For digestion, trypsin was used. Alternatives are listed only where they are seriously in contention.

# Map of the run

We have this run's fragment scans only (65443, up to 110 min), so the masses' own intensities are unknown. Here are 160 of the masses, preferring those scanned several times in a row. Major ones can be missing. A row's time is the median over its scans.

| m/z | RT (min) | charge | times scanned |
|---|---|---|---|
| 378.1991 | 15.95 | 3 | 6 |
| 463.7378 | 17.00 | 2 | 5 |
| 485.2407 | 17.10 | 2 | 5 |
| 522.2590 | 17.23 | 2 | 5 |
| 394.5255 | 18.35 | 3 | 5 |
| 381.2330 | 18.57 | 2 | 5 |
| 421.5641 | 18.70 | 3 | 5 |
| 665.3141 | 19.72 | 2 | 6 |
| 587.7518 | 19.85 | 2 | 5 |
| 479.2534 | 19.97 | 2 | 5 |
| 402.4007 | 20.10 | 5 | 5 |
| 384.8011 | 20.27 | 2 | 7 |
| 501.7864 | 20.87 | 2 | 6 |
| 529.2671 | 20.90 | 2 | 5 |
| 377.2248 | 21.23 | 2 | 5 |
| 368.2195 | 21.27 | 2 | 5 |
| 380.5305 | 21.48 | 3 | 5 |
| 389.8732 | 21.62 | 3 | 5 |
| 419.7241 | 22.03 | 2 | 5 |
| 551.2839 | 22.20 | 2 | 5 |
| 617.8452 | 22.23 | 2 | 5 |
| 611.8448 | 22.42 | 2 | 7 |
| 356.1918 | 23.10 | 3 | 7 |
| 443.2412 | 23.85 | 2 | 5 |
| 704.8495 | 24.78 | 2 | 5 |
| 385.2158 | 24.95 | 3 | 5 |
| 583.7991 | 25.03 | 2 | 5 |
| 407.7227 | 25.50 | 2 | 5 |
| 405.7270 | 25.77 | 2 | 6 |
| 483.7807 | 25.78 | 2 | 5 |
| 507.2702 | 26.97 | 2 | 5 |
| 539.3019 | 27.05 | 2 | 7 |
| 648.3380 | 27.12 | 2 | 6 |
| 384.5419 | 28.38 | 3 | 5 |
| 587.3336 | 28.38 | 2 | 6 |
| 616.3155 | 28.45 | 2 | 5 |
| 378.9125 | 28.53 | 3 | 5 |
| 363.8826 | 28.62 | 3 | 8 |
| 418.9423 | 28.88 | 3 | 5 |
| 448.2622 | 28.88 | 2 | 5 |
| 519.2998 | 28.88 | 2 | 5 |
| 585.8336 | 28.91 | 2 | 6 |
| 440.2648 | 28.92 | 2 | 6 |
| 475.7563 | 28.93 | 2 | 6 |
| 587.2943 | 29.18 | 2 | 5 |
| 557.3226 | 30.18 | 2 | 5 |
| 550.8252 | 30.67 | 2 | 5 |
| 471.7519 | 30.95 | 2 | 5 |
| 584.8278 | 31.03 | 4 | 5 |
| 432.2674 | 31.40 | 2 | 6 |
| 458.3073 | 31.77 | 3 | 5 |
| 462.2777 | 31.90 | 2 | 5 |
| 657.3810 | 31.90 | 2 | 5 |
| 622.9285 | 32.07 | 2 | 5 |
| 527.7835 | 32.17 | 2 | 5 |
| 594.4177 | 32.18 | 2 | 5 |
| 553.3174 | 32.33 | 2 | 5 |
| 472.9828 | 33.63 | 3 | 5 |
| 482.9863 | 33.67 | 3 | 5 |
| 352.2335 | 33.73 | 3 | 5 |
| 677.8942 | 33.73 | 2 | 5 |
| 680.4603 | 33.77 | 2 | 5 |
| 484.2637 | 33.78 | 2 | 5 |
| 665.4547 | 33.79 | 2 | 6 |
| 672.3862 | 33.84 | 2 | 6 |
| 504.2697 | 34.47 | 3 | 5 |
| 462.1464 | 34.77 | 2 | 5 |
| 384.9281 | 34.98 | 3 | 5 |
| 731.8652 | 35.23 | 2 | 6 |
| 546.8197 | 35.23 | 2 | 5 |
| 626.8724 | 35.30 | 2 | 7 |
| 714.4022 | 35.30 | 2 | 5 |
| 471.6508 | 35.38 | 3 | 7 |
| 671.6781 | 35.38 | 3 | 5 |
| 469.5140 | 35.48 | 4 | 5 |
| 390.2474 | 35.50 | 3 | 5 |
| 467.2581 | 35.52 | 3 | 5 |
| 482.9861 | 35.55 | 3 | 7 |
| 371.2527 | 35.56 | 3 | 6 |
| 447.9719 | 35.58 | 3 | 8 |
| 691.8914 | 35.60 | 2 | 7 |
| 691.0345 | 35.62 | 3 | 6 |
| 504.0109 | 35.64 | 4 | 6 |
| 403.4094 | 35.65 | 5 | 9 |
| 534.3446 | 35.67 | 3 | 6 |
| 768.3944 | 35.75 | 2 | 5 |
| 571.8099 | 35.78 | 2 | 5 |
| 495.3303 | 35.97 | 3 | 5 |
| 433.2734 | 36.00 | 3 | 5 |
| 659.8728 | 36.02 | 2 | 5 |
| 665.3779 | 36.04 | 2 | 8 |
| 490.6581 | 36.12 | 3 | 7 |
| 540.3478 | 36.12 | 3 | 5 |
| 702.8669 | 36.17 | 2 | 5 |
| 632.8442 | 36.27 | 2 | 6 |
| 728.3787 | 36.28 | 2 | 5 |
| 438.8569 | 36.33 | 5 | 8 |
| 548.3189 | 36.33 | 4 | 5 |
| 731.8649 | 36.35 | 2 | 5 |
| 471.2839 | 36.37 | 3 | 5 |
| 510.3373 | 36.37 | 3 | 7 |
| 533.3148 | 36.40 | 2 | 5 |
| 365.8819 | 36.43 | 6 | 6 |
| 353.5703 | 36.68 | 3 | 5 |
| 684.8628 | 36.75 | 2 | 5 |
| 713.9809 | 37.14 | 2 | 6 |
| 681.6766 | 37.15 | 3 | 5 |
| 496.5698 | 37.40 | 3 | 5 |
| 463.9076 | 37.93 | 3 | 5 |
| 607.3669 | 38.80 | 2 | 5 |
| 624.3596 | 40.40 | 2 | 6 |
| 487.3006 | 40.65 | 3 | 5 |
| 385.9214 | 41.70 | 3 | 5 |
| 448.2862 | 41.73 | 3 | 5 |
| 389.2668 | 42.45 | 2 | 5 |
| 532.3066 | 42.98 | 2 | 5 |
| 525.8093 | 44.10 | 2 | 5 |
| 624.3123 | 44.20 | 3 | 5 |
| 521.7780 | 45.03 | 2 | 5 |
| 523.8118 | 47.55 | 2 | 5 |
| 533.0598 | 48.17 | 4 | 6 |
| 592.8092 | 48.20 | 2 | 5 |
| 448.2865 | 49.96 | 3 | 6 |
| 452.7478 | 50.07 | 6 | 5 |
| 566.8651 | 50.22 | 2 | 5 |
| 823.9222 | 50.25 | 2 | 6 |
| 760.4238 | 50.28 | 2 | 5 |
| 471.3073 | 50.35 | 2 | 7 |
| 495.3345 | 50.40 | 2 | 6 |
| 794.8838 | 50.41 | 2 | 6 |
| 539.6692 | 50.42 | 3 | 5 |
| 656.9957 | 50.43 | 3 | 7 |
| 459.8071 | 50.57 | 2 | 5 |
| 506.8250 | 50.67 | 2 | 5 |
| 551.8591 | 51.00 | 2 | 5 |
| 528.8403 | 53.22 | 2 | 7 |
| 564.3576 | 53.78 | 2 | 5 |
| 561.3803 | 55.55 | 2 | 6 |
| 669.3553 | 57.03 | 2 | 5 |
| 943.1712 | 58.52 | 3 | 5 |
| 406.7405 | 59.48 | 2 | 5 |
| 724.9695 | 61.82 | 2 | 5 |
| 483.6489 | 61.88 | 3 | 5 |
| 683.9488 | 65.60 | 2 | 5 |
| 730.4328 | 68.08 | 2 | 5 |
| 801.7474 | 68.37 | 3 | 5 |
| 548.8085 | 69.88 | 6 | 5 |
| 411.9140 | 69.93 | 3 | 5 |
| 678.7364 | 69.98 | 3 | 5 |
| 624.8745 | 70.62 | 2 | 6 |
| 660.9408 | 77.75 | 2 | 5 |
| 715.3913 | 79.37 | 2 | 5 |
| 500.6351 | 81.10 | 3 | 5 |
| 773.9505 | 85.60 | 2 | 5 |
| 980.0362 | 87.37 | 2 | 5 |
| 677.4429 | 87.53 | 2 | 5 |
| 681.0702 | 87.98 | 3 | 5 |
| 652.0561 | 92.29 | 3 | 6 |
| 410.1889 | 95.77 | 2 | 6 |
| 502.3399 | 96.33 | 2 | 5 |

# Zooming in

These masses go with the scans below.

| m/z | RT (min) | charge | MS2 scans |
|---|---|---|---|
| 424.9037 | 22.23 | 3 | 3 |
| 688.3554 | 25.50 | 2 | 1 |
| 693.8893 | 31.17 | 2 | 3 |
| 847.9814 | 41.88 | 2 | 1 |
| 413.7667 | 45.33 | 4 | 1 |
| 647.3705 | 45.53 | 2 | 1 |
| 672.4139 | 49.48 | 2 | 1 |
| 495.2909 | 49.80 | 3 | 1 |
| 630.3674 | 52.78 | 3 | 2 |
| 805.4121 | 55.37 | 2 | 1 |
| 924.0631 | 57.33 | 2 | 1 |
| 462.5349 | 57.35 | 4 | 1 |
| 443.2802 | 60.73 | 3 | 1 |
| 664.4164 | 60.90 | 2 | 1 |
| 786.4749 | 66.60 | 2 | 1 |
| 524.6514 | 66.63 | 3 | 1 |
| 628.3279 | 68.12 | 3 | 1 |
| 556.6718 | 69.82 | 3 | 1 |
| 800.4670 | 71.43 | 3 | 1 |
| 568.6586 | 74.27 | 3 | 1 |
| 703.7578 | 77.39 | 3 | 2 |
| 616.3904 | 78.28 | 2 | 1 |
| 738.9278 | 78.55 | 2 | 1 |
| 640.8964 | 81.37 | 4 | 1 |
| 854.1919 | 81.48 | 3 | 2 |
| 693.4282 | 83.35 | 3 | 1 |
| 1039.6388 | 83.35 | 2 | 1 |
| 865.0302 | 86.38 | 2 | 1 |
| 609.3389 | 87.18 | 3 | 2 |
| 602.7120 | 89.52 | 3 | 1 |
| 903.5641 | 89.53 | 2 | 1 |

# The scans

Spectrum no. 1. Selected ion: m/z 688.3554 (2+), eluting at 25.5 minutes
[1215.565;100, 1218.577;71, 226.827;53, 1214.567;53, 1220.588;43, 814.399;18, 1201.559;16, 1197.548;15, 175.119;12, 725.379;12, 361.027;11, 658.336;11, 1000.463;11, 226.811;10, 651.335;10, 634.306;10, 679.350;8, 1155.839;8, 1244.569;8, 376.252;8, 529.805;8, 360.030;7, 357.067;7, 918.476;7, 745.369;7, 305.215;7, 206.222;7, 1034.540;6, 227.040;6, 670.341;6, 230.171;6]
Labelled peaks: y1 +R at 175.119; y6 at 651.335; y7 +Y at 814.399; y9 +GE at 1000.463; b1 +(tmtpro)-A at 376.252; b4 +GEY at 725.379; y6-NH3 at 634.306; parent-H2O++ at 679.350; intact tag at 305.215
Ranking:
#1 (tmtpro)-AGEYPQGGHR 90%

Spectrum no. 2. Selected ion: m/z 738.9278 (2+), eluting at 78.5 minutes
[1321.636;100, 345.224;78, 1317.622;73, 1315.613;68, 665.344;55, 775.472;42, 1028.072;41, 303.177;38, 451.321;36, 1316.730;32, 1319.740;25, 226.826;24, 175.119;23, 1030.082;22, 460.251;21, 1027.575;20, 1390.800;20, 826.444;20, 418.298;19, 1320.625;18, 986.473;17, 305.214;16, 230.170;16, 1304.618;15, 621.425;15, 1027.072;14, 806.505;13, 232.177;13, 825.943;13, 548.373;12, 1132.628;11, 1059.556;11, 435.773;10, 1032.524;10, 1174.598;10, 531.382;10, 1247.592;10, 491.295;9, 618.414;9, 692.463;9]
Labelled peaks: y1 +R at 175.119; y3 +GI at 345.224; y4 +N(deam) at 460.251; y9 at 1059.556; b1 +(tmtpro)-I at 418.298; b2 +I at 531.382; b3 +S at 618.414; b7 at 1132.628; intact tag at 305.214
Ranking:
#1 (tmtpro)-IISWNVN(deam)GIR 50%
#2 (tmtpro)-LISWNVN(deam)GLR 50%

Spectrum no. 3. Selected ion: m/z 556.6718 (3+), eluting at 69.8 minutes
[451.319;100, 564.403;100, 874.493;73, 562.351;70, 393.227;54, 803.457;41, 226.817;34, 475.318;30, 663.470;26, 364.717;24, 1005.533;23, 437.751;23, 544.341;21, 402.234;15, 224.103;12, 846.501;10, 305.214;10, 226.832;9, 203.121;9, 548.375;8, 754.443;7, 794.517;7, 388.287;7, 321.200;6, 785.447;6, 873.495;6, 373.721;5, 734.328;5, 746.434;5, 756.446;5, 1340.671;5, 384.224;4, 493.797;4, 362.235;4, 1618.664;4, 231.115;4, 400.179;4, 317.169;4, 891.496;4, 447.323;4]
Labelled peaks: y1 +K(tmtpro) at 451.319; y2 +L at 564.403; y3 +V at 663.470; y4 +M at 794.517; b1 +(tmtpro)-G at 362.235; b2 +L at 475.318; b3 +S at 562.351; b5 +PS at 746.434; b6 +G at 803.457; b7 +A at 874.493; b8 +M at 1005.533; b3-H2O at 544.341; b6-H2O at 785.447; a2 at 447.323; a7 at 846.501; int MV-CO at 203.121; int MV at 231.115; intact tag at 305.214
Ranking:
#1 (tmtpro)-GLSPSGAMVLK(tmtpro) 99%

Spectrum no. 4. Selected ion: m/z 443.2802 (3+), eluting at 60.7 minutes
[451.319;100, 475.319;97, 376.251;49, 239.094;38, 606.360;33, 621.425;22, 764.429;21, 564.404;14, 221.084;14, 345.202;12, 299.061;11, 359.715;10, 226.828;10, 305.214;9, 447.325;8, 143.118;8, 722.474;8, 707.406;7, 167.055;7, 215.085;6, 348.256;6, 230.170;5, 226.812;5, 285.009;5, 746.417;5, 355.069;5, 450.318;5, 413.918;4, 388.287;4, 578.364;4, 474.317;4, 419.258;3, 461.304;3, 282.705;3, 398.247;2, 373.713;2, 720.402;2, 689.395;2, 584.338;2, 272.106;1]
Labelled peaks: y1 +K(tmtpro) at 451.319; y2 +L at 564.404; y2++ at 282.705; y3 +G at 621.425; y4 +T at 722.474; b1 +(tmtpro)-A at 376.251; b2 +V at 475.319; b3 +M at 606.360; b4 +T at 707.406; b5 +G at 764.429; b4-H2O at 689.395; b5-H2O at 746.417; a1 at 348.256; a2 at 447.325; a3 at 578.364; intact tag at 305.214
Ranking:
#1 (tmtpro)-AVMTGLK(tmtpro) 99%

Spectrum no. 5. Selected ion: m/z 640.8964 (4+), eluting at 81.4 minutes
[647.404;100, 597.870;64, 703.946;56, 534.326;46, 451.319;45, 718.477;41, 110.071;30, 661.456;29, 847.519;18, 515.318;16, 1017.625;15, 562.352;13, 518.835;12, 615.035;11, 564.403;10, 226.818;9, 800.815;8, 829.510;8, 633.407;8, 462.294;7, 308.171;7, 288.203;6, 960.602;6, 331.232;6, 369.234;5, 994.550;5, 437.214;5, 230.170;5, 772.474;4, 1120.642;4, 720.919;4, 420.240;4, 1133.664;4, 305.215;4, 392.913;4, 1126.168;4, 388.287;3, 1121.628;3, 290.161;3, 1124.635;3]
Labelled peaks: y1 +K(tmtpro) at 451.319; y2 +I at 564.403; y3 +P at 661.456; y3++ at 331.232; y4 +G at 718.477; y5 +E at 847.519; y6 +L at 960.602; y7 +G at 1017.625; b1 +(tmtpro)-D at 420.240; b3++ +K(tmtpro)A at 462.294; b4++ +I at 518.835; b5++ +S at 562.352; b6++ +A at 597.870; b7++ +V at 647.404; b8++ +I at 703.946; b9++ +H at 772.474; b9+++ at 515.318; b10+++ +G at 534.326; b12+++ +LE at 615.035; y5-H2O at 829.510; int IHG at 308.171; int HGLE at 437.214; imm(H) at 110.071; intact tag at 305.215
Ranking:
#1 (tmtpro)-DK(tmtpro)AISAVIHGLEGPIK(tmtpro) 99%

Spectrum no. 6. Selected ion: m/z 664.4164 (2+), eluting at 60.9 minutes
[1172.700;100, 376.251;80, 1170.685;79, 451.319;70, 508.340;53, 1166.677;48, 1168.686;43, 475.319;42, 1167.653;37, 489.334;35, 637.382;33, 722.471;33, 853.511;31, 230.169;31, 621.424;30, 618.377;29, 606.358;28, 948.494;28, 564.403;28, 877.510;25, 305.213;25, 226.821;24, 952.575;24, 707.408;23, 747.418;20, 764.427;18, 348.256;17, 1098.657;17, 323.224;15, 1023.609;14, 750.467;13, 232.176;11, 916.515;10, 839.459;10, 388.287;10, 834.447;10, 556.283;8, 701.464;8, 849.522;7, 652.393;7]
Same neutral mass as scan 4, at another charge and at about the same time. Recurring here: scan 4's b2, b3, b4, b5, y1, y2, y3 and y4.
Labelled peaks: y1 +K(tmtpro) at 451.319; y2 +L at 564.403; y3 +G at 621.424; y4 +T at 722.471; y5 +M at 853.511; y6 +V at 952.575; b1 +(tmtpro)-A at 376.251; b2 +V at 475.319; b3 +M at 606.358; b4 +T at 707.408; b5 +G at 764.427; b6 +L at 877.510; a1 at 348.256; a6 at 849.522; intact tag at 305.213
Ranking:
#1 (tmtpro)-AVMTGLK(tmtpro) 99%
Likely co-fragmented peptide: (tmtpro)-ALEESNYELEGK(tmtpro), 3+, precursor 664.03. Ions: b2 at 489.334; y2 at 508.340; b3 at 618.377; y3 at 637.382; b4 at 747.418; y4 at 750.467; b5 at 834.447; b6 at 948.494

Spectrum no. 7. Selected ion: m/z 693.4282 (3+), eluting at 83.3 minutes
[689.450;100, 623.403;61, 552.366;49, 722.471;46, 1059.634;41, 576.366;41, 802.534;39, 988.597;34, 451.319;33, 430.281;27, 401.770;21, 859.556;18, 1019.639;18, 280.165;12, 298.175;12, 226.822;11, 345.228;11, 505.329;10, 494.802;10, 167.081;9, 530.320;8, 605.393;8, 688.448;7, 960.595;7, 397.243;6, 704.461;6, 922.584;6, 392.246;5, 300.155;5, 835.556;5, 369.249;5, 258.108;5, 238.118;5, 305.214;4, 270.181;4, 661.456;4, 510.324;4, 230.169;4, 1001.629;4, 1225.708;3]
Labelled peaks: y1 +K(tmtpro) at 451.319; y2 +T at 552.366; y3 +A at 623.403; y4 +V at 722.471; y5 +I at 835.556; y6 +S at 922.584; y7 +P at 1019.639; y7++ at 510.324; b1 +(tmtpro)-S at 392.246; b2 +I at 505.329; b3 +A at 576.366; b4 +L at 689.450; b5 +I at 802.534; b6 +G at 859.556; b7 +E at 988.597; b8 +A at 1059.634; y3-H2O at 605.393; y4-H2O at 704.461; y7-H2O at 1001.629; b10-H2O at 1225.708; a4 at 661.456; int GEA at 258.108; int PSI-H2O at 280.165; int PSI at 298.175; int IGE at 300.155; int PSIV at 397.243; intact tag at 305.214
Ranking:
#1 (tmtpro)-SIALIGEAPSIVATK(tmtpro) 99%

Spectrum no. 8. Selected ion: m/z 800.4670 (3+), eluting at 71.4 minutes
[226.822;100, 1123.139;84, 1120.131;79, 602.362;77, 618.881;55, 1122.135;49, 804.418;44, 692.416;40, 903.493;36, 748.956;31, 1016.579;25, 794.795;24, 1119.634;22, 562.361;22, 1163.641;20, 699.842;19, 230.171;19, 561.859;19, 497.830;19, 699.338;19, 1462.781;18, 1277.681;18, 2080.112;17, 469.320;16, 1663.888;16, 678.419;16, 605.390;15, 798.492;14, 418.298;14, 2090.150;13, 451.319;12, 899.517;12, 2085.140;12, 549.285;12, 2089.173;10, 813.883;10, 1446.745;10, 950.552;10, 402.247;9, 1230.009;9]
Labelled peaks: y3 +INR at 402.247; y5 +TV at 602.362; y7 +SD at 804.418; y8 +V at 903.493; y9 +L at 1016.579; y10 +F at 1163.641; y11 +N at 1277.681; b3++ +(tmtpro)-K(tmtpro)SL at 469.320; b4++ +G at 497.830; b5++ +Q at 561.859; b6++ +N at 618.881; b7++ +F at 692.416; b8++ +L at 748.956; b9++ +V at 798.492; b11++ +SD at 899.517; parent-NH3+++ at 794.795; b5++ iso1 at 562.361
Ranking:
#1 (tmtpro)-K(tmtpro)SLGQNFLVSDTVINR 99%

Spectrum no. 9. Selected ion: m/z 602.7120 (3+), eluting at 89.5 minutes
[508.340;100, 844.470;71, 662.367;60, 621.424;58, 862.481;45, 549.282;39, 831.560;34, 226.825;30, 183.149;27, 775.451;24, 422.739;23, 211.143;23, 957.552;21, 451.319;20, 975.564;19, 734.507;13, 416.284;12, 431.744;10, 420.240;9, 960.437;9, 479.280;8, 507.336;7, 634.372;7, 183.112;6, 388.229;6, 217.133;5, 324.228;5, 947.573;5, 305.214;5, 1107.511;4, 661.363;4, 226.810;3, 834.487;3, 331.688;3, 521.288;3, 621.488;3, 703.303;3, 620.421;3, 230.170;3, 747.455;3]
Labelled peaks: y1 +K(tmtpro) at 451.319; y2 +G at 508.340; y3 +L at 621.424; y4 +L at 734.507; y5 +P at 831.560; y5++ at 416.284; b1 +(tmtpro)-D at 420.240; b2 +E at 549.282; b3 +I at 662.367; b4 +L at 775.451; b5 +S at 862.481; b6 +L at 975.564; y7-H2O++ at 507.336; y9-H2O++ at 620.421; b5-H2O at 844.470; b6-H2O at 957.552; a2 at 521.288; a3 at 634.372; a4 at 747.455; a5 at 834.487; a6 at 947.573; int LP-CO at 183.149; int LP at 211.143; int LPL at 324.228; intact tag at 305.214
Ranking:
#1 (tmtpro)-DEILSLPLLGK(tmtpro) 99%

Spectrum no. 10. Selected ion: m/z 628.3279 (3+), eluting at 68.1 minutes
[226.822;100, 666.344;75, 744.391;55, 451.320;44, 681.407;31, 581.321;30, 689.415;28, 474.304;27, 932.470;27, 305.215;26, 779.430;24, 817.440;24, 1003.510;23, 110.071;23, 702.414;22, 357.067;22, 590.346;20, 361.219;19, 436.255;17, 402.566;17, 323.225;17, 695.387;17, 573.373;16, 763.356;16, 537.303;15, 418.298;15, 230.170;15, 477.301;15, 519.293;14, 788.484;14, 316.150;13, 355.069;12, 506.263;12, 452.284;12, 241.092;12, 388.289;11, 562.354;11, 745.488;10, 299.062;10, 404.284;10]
Labelled peaks: y3 +VSR at 361.219; y4 +I at 474.304; y5 +V at 573.373; y6 +E at 702.414; y7 +D at 817.440; y8 +D at 932.470; y9 +A at 1003.510; b1 +(tmtpro)-M at 436.255; b2 +T at 537.303; b3 +E at 666.344; b4 +L at 779.430; b2-H2O at 519.293; intact tag at 305.215
Ranking:
#1 (tmtpro)-MTELTADDEVIVSR 99%

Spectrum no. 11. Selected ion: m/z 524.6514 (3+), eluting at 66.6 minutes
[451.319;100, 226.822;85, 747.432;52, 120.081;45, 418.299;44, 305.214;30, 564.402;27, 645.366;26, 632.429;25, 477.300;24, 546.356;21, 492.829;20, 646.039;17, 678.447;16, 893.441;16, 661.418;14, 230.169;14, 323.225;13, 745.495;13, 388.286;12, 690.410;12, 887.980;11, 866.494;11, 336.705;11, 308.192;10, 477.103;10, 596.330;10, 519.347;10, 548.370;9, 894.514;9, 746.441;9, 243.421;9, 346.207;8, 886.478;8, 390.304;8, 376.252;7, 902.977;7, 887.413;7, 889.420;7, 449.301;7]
Labelled peaks: y1 +K(tmtpro) at 451.319; y2 +L at 564.402; y3 +N at 678.447; b1 +(tmtpro)-I at 418.299; b2 +Q at 546.356; b4 +SG at 690.410; b5 +G at 747.432; y3-NH3 at 661.418; a1 at 390.304; imm(F) at 120.081; intact tag at 305.214
Ranking:
#1 (tmtpro)-IQSGGFNLK(tmtpro) 99%

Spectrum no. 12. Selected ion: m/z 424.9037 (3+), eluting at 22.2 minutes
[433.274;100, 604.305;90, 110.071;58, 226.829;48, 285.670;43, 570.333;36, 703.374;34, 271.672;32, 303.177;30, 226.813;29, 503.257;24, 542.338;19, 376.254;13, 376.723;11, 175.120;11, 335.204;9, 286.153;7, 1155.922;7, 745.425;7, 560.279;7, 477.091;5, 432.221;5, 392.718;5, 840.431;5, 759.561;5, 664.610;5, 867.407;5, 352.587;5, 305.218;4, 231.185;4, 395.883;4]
Labelled peaks: y1 +R at 175.120; y2 +Q at 303.177; y3 +E at 432.221; y4 +A at 503.257; y5 +T at 604.305; y6 +V at 703.374; y7 +H at 840.431; b1 +(tmtpro)-A at 376.254; b2 +G at 433.274; b3 +H at 570.333; b3++ at 285.670; b4++ +V at 335.204; y2-NH3 at 286.153; b5-H2O++ at 376.723; a3 at 542.338; imm(H) at 110.071
Ranking:
#1 (tmtpro)-AGHVTAEQR 99%

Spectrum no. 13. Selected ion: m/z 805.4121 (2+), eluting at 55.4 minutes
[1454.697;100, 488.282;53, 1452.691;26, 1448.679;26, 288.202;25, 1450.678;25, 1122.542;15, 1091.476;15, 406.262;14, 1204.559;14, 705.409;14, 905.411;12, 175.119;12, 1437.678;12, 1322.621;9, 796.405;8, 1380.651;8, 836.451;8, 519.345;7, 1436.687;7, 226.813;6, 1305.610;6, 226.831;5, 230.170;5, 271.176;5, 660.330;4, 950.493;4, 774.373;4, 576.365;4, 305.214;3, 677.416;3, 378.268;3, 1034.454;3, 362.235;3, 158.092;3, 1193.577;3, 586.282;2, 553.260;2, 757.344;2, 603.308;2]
Labelled peaks: y1 +R at 175.119; y2 +L at 288.202; y4 +AE at 488.282; y5 +D at 603.308; y6 +G at 660.330; y7 +N at 774.373; y8 +M at 905.411; y9 +E at 1034.454; y10 +G at 1091.476; y11 +L at 1204.559; b1 +(tmtpro)-T at 406.262; b2 +L at 519.345; b3 +G at 576.365; b4 +E at 705.409; b5 +M at 836.451; b6 +N at 950.493; b8 +GD at 1122.542; b9 +A at 1193.577; b10 +E at 1322.621; y1-NH3 at 158.092; y2-NH3 at 271.176; y5-NH3 at 586.282; y7-NH3 at 757.344; a1 at 378.268; a4 at 677.416; parent-H2O++ at 796.405; intact tag at 305.214
Ranking:
#1 (tmtpro)-TLGEMNGDAELR 99%

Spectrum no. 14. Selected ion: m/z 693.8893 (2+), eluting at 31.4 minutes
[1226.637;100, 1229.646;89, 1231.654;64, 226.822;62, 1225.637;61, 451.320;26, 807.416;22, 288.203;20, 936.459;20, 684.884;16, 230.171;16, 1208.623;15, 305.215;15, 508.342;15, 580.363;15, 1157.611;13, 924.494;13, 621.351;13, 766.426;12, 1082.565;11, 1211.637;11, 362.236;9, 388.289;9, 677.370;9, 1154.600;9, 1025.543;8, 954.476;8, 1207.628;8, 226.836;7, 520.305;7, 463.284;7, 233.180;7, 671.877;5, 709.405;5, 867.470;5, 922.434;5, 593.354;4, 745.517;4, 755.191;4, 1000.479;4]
Labelled peaks: y1 +K(tmtpro) at 451.320; y2 +E at 580.363; y3 +E at 709.405; y4 +G at 766.426; y5 +T at 867.470; y6 +G at 924.494; y7 +T at 1025.543; b1 +(tmtpro)-G at 362.236; b2 +T at 463.284; b3 +G at 520.305; b4 +T at 621.351; b6 +GE at 807.416; b7 +E at 936.459; a4 at 593.354; parent-H2O++ at 684.884; intact tag at 305.215
Ranking:
#1 (tmtpro)-GTGTGEEK(tmtpro) 99%

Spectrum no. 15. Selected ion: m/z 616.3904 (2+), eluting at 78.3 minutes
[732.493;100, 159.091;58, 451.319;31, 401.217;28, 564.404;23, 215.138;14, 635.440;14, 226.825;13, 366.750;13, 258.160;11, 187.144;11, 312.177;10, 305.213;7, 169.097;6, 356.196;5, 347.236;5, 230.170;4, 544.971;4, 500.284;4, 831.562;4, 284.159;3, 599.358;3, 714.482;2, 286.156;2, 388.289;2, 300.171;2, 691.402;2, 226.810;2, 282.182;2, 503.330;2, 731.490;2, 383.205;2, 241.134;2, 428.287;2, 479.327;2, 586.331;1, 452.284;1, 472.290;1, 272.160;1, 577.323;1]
Labelled peaks: y1 +K(tmtpro) at 451.319; y2 +L at 564.404; y3 +A at 635.440; y4 +P at 732.493; y4++ at 366.750; y5 +V at 831.562; b2 +TL at 215.138; b3 +W at 401.217; b4 +V at 500.284; y4-H2O at 714.482; b3-H2O at 383.205; a2 at 187.144; a4 at 472.290; int PA at 169.097; int WV-CO at 258.160; int PAL at 282.182; int WV at 286.156; int LW at 300.171; imm(W) at 159.091; intact tag at 305.213
Ranking:
#1 TLWVPALK(tmtpro) 99%

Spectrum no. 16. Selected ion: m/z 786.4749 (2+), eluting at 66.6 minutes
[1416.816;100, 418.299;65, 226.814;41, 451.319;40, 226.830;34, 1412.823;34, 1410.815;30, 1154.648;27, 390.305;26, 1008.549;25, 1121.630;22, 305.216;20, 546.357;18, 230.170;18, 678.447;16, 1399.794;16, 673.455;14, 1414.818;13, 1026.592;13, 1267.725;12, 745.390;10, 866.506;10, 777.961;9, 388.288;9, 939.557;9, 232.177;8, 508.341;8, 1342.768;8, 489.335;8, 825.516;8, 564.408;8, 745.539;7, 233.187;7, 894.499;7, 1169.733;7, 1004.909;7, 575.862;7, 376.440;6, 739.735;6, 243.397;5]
The same neutral mass as scan 11, in a different charge state and at about the same time. Recurring here: scan 11's b1, b2, y1, y2 and y3.
Labelled peaks: y1 +K(tmtpro) at 451.319; y2 +L at 564.408; y3 +N at 678.447; y4 +F at 825.516; y6 +GG at 939.557; y7 +S at 1026.592; y8 +Q at 1154.648; b1 +(tmtpro)-I at 418.299; b2 +Q at 546.357; b6 at 894.499; b7 +N at 1008.549; b8 +L at 1121.630; a1 at 390.305; a6 at 866.506; parent-NH3++ at 777.961; intact tag at 305.216
Ranking:
#1 (tmtpro)-IQSGGFNLK(tmtpro) 99%

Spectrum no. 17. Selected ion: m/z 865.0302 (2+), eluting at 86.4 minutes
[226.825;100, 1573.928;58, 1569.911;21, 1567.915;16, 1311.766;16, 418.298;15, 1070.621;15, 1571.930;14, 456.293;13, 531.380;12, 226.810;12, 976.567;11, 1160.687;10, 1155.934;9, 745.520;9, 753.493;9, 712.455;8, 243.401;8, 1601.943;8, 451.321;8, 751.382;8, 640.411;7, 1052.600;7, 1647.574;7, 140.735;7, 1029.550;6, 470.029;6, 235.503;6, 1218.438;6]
Labelled peaks: y4 at 456.293; y6 +AL at 640.411; y7 +L at 753.493; y10 +TSE at 1070.621; y12 +LQ at 1311.766; b1 +(tmtpro)-L at 418.298; b2 +L at 531.380; b6 at 976.567; b8 +LA at 1160.687; y10-H2O at 1052.600
Ranking:
#1 (tmtpro)-LLQTSELALPALR 98%

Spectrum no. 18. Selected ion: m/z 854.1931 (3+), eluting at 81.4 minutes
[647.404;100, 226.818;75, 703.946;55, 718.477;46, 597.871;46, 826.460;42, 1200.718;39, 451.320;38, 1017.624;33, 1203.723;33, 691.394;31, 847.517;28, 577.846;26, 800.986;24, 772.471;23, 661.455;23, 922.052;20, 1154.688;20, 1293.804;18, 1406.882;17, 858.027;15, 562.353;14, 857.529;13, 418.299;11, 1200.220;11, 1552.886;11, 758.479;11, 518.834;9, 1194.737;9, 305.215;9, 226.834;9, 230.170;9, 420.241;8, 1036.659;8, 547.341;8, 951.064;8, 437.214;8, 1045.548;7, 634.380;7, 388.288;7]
Same neutral mass as scan 5, in a different charge state and at about the same time. Recurring here: scan 5's b7++, b8++, b9++, y1, y3, y4, y5 and y7.
Labelled peaks: y1 +K(tmtpro) at 451.320; y3 +PI at 661.455; y4 +G at 718.477; y5 +E at 847.517; y7 +GL at 1017.624; y8 +H at 1154.688; y8++ at 577.846; y9++ +I at 634.380; b1 +(tmtpro)-D at 420.241; b4 +K(tmtpro)AI at 1036.659; b4++ at 518.834; b5++ +S at 562.353; b6 +A at 1194.737; b6++ at 597.871; b7 +V at 1293.804; b7++ at 647.404; b8 +I at 1406.882; b8++ at 703.946; b9++ +H at 772.471; b10++ +G at 800.986; b11++ +L at 857.529; b12++ +E at 922.052; int HGLE at 437.214; intact tag at 305.215; b11++ iso1 at 858.027
Ranking:
#1 (tmtpro)-DK(tmtpro)AISAVIHGLEGPIK(tmtpro) 99%

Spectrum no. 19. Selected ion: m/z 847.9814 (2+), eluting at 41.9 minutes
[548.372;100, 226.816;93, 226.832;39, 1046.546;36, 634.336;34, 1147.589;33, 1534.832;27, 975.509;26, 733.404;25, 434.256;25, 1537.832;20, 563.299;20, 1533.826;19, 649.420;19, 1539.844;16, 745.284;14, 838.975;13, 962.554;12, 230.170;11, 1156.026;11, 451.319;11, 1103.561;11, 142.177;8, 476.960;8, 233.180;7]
Labelled peaks: y1 +K(tmtpro) at 451.319; y2 +P at 548.372; y3 +T at 649.420; y6 +NQA at 962.554; b1 +(tmtpro)-E at 434.256; b2 +E at 563.299; b3 +A at 634.336; b4 +V at 733.404; b6 +NQ at 975.509; b7 +A at 1046.546; b8 +T at 1147.589; parent-H2O++ at 838.975
Ranking:
#1 (tmtpro)-EEAVNQATPK(tmtpro) 99%

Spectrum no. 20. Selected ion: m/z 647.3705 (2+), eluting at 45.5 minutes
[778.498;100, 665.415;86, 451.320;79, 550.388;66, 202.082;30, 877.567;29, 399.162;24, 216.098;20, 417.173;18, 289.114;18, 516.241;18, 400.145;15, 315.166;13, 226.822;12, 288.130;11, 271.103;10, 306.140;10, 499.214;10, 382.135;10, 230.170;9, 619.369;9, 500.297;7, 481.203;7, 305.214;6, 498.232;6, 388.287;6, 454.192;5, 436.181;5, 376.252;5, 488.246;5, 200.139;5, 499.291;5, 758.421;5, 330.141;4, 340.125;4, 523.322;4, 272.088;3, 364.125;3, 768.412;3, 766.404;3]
Labelled peaks: y1 +K(tmtpro) at 451.320; y2 +V at 550.388; y3 +D at 665.415; y4 +I at 778.498; y5 +V at 877.567; b2 +SN at 202.082; b3 +S at 289.114; b4 +Q at 417.173; b5 +V at 516.241; b3-H2O at 271.103; b3-NH3 at 272.088; b4-H2O at 399.162; b4-NH3 at 400.145; b5-H2O at 498.232; b5-NH3 at 499.214; a5 at 488.246; int SQ at 216.098; int SQV at 315.166; int NSQ at 330.141; intact tag at 305.214
Ranking:
#1 SNSQVIDVK(tmtpro) 99%

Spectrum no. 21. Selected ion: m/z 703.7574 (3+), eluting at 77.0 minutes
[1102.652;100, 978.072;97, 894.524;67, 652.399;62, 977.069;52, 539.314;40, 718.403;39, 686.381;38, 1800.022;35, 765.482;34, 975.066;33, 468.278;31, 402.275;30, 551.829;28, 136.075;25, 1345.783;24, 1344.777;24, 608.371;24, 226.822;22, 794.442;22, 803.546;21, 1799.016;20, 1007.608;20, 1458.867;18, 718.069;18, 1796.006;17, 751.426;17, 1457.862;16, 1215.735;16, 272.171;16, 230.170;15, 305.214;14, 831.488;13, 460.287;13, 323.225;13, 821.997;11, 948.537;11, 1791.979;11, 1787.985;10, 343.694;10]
Labelled peaks: y2 +PR at 272.171; y4 +K(tmtpro)V at 803.546; y4++ at 402.275; y7 +PSD at 1102.652; y7++ at 551.829; y8 +I at 1215.735; y8++ at 608.371; y9 +E at 1344.777; y10 +L at 1457.862; b1 +(tmtpro)-Y at 468.278; b2 +A at 539.314; b3 +L at 652.399; b4 +L at 765.482; b5 +E at 894.524; b6 +I at 1007.608; int PSDK(tmtpro)V at 831.488; imm(Y) at 136.075; intact tag at 305.214; y9 iso1 at 1345.783; y10 iso1 at 1458.867
Ranking:
#1 (tmtpro)-YALLEIPSDK(tmtpro)VPR 99%

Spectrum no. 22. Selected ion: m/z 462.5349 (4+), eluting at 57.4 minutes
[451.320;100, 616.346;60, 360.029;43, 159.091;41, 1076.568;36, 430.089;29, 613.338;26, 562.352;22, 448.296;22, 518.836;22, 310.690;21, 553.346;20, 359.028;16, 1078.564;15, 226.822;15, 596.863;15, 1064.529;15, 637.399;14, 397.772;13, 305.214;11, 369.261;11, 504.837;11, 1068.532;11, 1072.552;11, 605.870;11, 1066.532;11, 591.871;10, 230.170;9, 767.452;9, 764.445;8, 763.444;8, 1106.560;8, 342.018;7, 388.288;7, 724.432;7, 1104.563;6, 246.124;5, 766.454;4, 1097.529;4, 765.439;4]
Labelled peaks: y1 +K(tmtpro) at 451.320; y2 +W at 637.399; y3 +S at 724.432; b1++ +(tmtpro)-K(tmtpro) at 369.261; b2++ +G at 397.772; b4++ +EI at 518.836; b5++ +S at 562.352; b6++ +S at 605.870; y2-NH3++ at 310.690; b5-H2O++ at 553.346; b6-H2O++ at 596.863; imm(W) at 159.091; intact tag at 305.214
Ranking:
#1 (tmtpro)-K(tmtpro)GEISSWK(tmtpro) 99%

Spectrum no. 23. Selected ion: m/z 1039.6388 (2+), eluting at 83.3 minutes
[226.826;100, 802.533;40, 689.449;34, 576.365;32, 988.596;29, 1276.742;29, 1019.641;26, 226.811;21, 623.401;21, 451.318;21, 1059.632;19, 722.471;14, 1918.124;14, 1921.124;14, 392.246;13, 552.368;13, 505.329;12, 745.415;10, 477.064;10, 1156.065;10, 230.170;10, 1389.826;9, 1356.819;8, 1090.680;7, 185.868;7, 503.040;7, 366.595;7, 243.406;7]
Same neutral mass as scan 7, at another charge and at about the same time. Shared peaks include that scan's b5, b7, b8, y1, y2, y3, y4 and y7.
Labelled peaks: y1 +K(tmtpro) at 451.318; y2 +T at 552.368; y3 +A at 623.401; y4 +V at 722.471; y7 +PSI at 1019.641; y8 +A at 1090.680; y10 +GE at 1276.742; y11 +I at 1389.826; b1 +(tmtpro)-S at 392.246; b2 +I at 505.329; b3 +A at 576.365; b4 +L at 689.449; b5 +I at 802.533; b7 +GE at 988.596; b8 +A at 1059.632
Ranking:
#1 (tmtpro)-SIALIGEAPSIVATK(tmtpro) 99%

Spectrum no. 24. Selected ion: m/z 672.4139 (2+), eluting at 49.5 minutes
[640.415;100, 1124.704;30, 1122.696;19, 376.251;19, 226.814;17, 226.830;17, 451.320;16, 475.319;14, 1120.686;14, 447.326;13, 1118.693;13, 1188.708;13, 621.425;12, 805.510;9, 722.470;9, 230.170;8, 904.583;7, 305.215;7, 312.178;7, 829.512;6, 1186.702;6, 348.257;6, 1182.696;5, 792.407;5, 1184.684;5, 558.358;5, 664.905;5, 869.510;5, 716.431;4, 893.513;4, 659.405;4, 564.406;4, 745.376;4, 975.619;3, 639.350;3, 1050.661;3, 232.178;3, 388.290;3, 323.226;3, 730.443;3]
Against scan 4, this peptide measures about 15.99 Da heavier. Recurring here: that scan's b1, b2, y1, y2, y3 and y4.
Labelled peaks: y1 +K(tmtpro) at 451.320; y2 +L at 564.406; y3 +G at 621.425; y4 +T at 722.470; y5 +M(ox) at 869.510; b1 +(tmtpro)-A at 376.251; b2 +V at 475.319; b6 at 893.513; y5-CH4SO at 805.510; y6-CH4SO at 904.583; b3-CH4SO at 558.358; b4-CH4SO at 659.405; b5-CH4SO at 716.431; b6-CH4SO at 829.512; a1 at 348.257; a2 at 447.326; parent-CH4SO++ at 640.415; intact tag at 305.215
Ranking:
#1 (tmtpro)-AVM(ox)TGLK(tmtpro) 99%

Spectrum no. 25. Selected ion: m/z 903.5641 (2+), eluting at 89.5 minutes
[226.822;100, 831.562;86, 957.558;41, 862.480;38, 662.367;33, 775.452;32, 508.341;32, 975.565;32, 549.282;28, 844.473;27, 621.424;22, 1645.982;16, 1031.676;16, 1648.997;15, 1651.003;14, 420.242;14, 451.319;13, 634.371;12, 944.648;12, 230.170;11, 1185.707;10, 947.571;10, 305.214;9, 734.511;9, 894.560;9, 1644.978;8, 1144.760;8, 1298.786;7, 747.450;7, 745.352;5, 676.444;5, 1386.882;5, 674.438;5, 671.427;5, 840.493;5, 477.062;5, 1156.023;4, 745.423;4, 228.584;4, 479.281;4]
The same neutral mass as scan 9, at another charge and at about the same time. Shared peaks include that scan's b4, b5, b6, y1, y2, y3, y4 and y5.
Labelled peaks: y1 +K(tmtpro) at 451.319; y2 +G at 508.341; y3 +L at 621.424; y4 +L at 734.511; y5 +P at 831.562; y6 +L at 944.648; y7 +S at 1031.676; y8 +L at 1144.760; y10 +EI at 1386.882; b1 +(tmtpro)-D at 420.242; b2 +E at 549.282; b3 +I at 662.367; b4 +L at 775.452; b5 +S at 862.480; b6 +L at 975.565; b8 +PL at 1185.707; b9 +L at 1298.786; b5-H2O at 844.473; b6-H2O at 957.558; a3 at 634.371; a6 at 947.571; parent-H2O++ at 894.560; intact tag at 305.214
Ranking:
#1 (tmtpro)-DEILSLPLLGK(tmtpro) 99%

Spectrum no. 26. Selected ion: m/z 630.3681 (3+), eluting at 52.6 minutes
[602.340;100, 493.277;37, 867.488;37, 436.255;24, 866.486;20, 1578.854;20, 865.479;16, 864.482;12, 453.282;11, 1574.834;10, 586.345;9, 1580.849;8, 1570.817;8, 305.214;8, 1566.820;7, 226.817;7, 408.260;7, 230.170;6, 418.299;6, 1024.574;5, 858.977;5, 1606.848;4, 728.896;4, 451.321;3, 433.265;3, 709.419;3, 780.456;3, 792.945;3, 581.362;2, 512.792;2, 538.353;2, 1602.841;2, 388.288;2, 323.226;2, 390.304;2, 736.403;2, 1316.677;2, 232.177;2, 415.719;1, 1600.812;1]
Labelled peaks: y1 +K(tmtpro) at 451.321; y2 +S at 538.353; y5 +GGQ at 780.456; y7 +PF at 1024.574; y7++ at 512.792; y10++ +YQR at 736.403; b1 +(tmtpro)-I at 418.299; b2 +Y at 581.362; b3 +Q at 709.419; b4++ +R at 433.265; a1 at 390.304; intact tag at 305.214
Ranking:
#1 (tmtpro)-IYQRPFGGQSK(tmtpro) 90%

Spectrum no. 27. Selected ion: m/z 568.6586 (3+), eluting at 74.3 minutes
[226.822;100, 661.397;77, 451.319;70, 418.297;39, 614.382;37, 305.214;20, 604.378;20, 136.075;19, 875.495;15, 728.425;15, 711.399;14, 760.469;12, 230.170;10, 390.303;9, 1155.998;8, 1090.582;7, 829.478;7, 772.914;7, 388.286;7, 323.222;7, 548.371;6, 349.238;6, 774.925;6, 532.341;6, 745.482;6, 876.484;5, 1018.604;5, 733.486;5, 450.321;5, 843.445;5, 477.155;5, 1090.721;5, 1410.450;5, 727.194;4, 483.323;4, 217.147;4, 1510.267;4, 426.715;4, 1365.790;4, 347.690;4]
Labelled peaks: y1 +K(tmtpro) at 451.319; y2 +Y at 614.382; y3 +N at 728.425; y4 +T at 829.478; b1 +(tmtpro)-L at 418.297; b2 +W at 604.378; b3 +G at 661.397; b4 +V at 760.469; b5 +D at 875.495; b7 +TN at 1090.582; y3-NH3 at 711.399; a1 at 390.303; imm(Y) at 136.075; intact tag at 305.214
Ranking:
#1 (tmtpro)-LWGVDTNYK(tmtpro) 99%

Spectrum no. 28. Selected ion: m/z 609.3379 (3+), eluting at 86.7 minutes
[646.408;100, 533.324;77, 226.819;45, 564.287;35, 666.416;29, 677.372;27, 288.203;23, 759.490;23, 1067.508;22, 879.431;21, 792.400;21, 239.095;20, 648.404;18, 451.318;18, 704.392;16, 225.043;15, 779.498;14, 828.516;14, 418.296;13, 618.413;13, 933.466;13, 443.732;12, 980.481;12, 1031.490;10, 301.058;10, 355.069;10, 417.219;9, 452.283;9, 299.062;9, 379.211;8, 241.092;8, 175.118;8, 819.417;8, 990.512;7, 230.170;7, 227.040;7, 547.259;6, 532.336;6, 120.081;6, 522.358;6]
Labelled peaks: y1 +R at 175.118; y3 +QN at 417.219; y4 +F at 564.287; y5 +L at 677.372; y6 +D at 792.400; y7 +S at 879.431; y8 +T at 980.481; y9 +S at 1067.508; b1 +(tmtpro)-L at 418.296; b2 +D at 533.324; b3 +L at 646.408; b4 +L at 759.490; y4-NH3 at 547.259; b5-H2O at 828.516; a3 at 618.413; imm(F) at 120.081
Ranking:
#1 (tmtpro)-LDLLSTSDLFQNR 99%

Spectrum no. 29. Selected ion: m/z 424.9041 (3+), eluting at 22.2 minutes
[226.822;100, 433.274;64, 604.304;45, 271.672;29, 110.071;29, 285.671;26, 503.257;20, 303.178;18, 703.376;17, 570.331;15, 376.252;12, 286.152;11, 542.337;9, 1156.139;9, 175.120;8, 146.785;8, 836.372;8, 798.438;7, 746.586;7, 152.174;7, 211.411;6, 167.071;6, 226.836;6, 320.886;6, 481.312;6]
The same precursor as scan 12 and at about the same time. Shared peaks include scan 12's b2, b3, b3++, y1, y2, y4, y5 and y6.
Labelled peaks: y1 +R at 175.120; y2 +Q at 303.178; y4 +AE at 503.257; y5 +T at 604.304; y6 +V at 703.376; b1 +(tmtpro)-A at 376.252; b2 +G at 433.274; b3 +H at 570.331; b3++ at 285.671; y2-NH3 at 286.152; a3 at 542.337; imm(H) at 110.071
Ranking:
#1 (tmtpro)-AGHVTAEQR 99%

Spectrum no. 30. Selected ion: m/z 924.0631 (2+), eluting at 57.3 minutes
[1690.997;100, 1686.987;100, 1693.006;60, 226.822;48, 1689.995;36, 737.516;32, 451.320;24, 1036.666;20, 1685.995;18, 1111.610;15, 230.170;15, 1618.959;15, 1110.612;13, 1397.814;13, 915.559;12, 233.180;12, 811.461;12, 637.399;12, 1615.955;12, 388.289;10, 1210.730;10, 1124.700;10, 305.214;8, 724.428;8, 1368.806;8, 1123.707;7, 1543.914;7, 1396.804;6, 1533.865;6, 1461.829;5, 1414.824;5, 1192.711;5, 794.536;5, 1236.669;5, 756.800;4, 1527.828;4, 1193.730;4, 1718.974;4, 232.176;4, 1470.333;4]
Same neutral mass as scan 22, at another charge and at about the same time. Shared peaks include scan 22's y1, y2 and y3.
Labelled peaks: y1 +K(tmtpro) at 451.320; y2 +W at 637.399; y3 +S at 724.428; y4 +S at 811.461; y7 +GEI at 1110.612; b1 +(tmtpro)-K(tmtpro) at 737.516; b2 +G at 794.536; b4 +EI at 1036.666; b5 +S at 1123.707; b6 +S at 1210.730; b7 +W at 1396.804; b6-H2O at 1192.711; a7 at 1368.806; parent-NH3++ at 915.559; intact tag at 305.214; y7 iso1 at 1111.610
Ranking:
#1 (tmtpro)-K(tmtpro)GEISSWK(tmtpro) 99%

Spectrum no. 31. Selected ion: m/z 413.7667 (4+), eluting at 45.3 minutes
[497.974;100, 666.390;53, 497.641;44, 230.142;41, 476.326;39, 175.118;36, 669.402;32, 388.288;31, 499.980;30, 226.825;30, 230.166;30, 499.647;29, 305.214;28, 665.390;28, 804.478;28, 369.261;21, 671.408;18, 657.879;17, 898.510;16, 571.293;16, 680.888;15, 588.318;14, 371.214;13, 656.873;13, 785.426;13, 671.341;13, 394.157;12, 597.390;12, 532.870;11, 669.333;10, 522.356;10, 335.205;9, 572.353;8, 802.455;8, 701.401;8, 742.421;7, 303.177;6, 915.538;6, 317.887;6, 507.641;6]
Labelled peaks: y1 +R at 175.118; y4++ +AGR at 230.142; y5 +E at 588.318; y6 +L at 701.401; y7 +T at 802.455; y8 +L at 915.538; b1++ +(tmtpro)-K(tmtpro) at 369.261; b3++ +LT at 476.326; b4++ +L at 532.870; b5++ +E at 597.390; y3-NH3 at 371.214; y5-NH3 at 571.293; y7-NH3 at 785.426; y8-NH3 at 898.510; intact tag at 305.214
Ranking:
#1 (tmtpro)-K(tmtpro)LTLEAGRR 99%

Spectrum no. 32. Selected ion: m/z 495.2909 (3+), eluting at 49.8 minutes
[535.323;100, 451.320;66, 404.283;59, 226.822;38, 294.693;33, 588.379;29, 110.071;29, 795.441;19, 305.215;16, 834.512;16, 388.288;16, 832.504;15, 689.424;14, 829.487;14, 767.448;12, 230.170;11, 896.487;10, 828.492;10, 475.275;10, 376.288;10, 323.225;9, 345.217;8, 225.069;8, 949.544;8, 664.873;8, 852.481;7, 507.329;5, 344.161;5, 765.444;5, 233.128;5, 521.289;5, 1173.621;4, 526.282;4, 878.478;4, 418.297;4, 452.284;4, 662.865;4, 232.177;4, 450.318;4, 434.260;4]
Labelled peaks: y1 +K(tmtpro) at 451.320; y2 +H at 588.379; y2++ at 294.693; y3 +T at 689.424; y3++ at 345.217; y4 +Y at 852.481; y5 +P at 949.544; y5++ at 475.275; b1 +(tmtpro)-V at 404.283; b2 +M at 535.323; b4 +PY at 795.441; b5 +T at 896.487; b5-H2O at 878.478; a1 at 376.288; a2 at 507.329; a4 at 767.448; imm(H) at 110.071; intact tag at 305.215
Ranking:
#1 (tmtpro)-VMPYTHK(tmtpro) 99%

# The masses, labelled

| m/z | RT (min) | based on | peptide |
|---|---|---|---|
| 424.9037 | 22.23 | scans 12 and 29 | (tmtpro)-AGHVTAEQR |
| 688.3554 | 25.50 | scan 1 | (tmtpro)-AGEYPQGGHR |
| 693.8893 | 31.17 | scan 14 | (tmtpro)-GTGTGEEK(tmtpro) |
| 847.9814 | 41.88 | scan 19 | (tmtpro)-EEAVNQATPK(tmtpro) |
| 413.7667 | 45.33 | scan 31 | (tmtpro)-K(tmtpro)LTLEAGRR |
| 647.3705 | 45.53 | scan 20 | SNSQVIDVK(tmtpro) |
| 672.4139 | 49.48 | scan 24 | (tmtpro)-AVM(ox)TGLK(tmtpro) |
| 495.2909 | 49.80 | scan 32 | (tmtpro)-VMPYTHK(tmtpro) |
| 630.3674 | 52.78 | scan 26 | (tmtpro)-IYQRPFGGQSK(tmtpro) |
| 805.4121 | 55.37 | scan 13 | (tmtpro)-TLGEMNGDAELR |
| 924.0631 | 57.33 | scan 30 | (tmtpro)-K(tmtpro)GEISSWK(tmtpro) |
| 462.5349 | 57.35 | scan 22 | (tmtpro)-K(tmtpro)GEISSWK(tmtpro) |
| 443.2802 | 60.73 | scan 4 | (tmtpro)-AVMTGLK(tmtpro) |
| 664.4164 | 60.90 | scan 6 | (tmtpro)-AVMTGLK(tmtpro) |
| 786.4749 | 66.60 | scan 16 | (tmtpro)-IQSGGFNLK(tmtpro) |
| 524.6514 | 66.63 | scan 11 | (tmtpro)-IQSGGFNLK(tmtpro) |
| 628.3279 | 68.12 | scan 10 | (tmtpro)-MTELTADDEVIVSR |
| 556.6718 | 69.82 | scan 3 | (tmtpro)-GLSPSGAMVLK(tmtpro) |
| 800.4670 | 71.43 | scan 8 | (tmtpro)-K(tmtpro)SLGQNFLVSDTVINR |
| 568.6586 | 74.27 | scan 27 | (tmtpro)-LWGVDTNYK(tmtpro) |
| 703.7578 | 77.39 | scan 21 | (tmtpro)-YALLEIPSDK(tmtpro)VPR |
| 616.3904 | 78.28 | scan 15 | TLWVPALK(tmtpro) |
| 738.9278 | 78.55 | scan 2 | (tmtpro)-IISWNVN(deam)GIR (I or L uncertain) |
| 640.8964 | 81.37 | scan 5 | (tmtpro)-DK(tmtpro)AISAVIHGLEGPIK(tmtpro) |
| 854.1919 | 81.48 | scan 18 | (tmtpro)-DK(tmtpro)AISAVIHGLEGPIK(tmtpro) |
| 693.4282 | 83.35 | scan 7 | (tmtpro)-SIALIGEAPSIVATK(tmtpro) |
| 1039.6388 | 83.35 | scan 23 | (tmtpro)-SIALIGEAPSIVATK(tmtpro) |
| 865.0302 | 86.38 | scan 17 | (tmtpro)-LLQTSELALPALR |
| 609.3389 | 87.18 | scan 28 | (tmtpro)-LDLLSTSDLFQNR |
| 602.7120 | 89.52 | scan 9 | (tmtpro)-DEILSLPLLGK(tmtpro) |
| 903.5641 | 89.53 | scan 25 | (tmtpro)-DEILSLPLLGK(tmtpro) |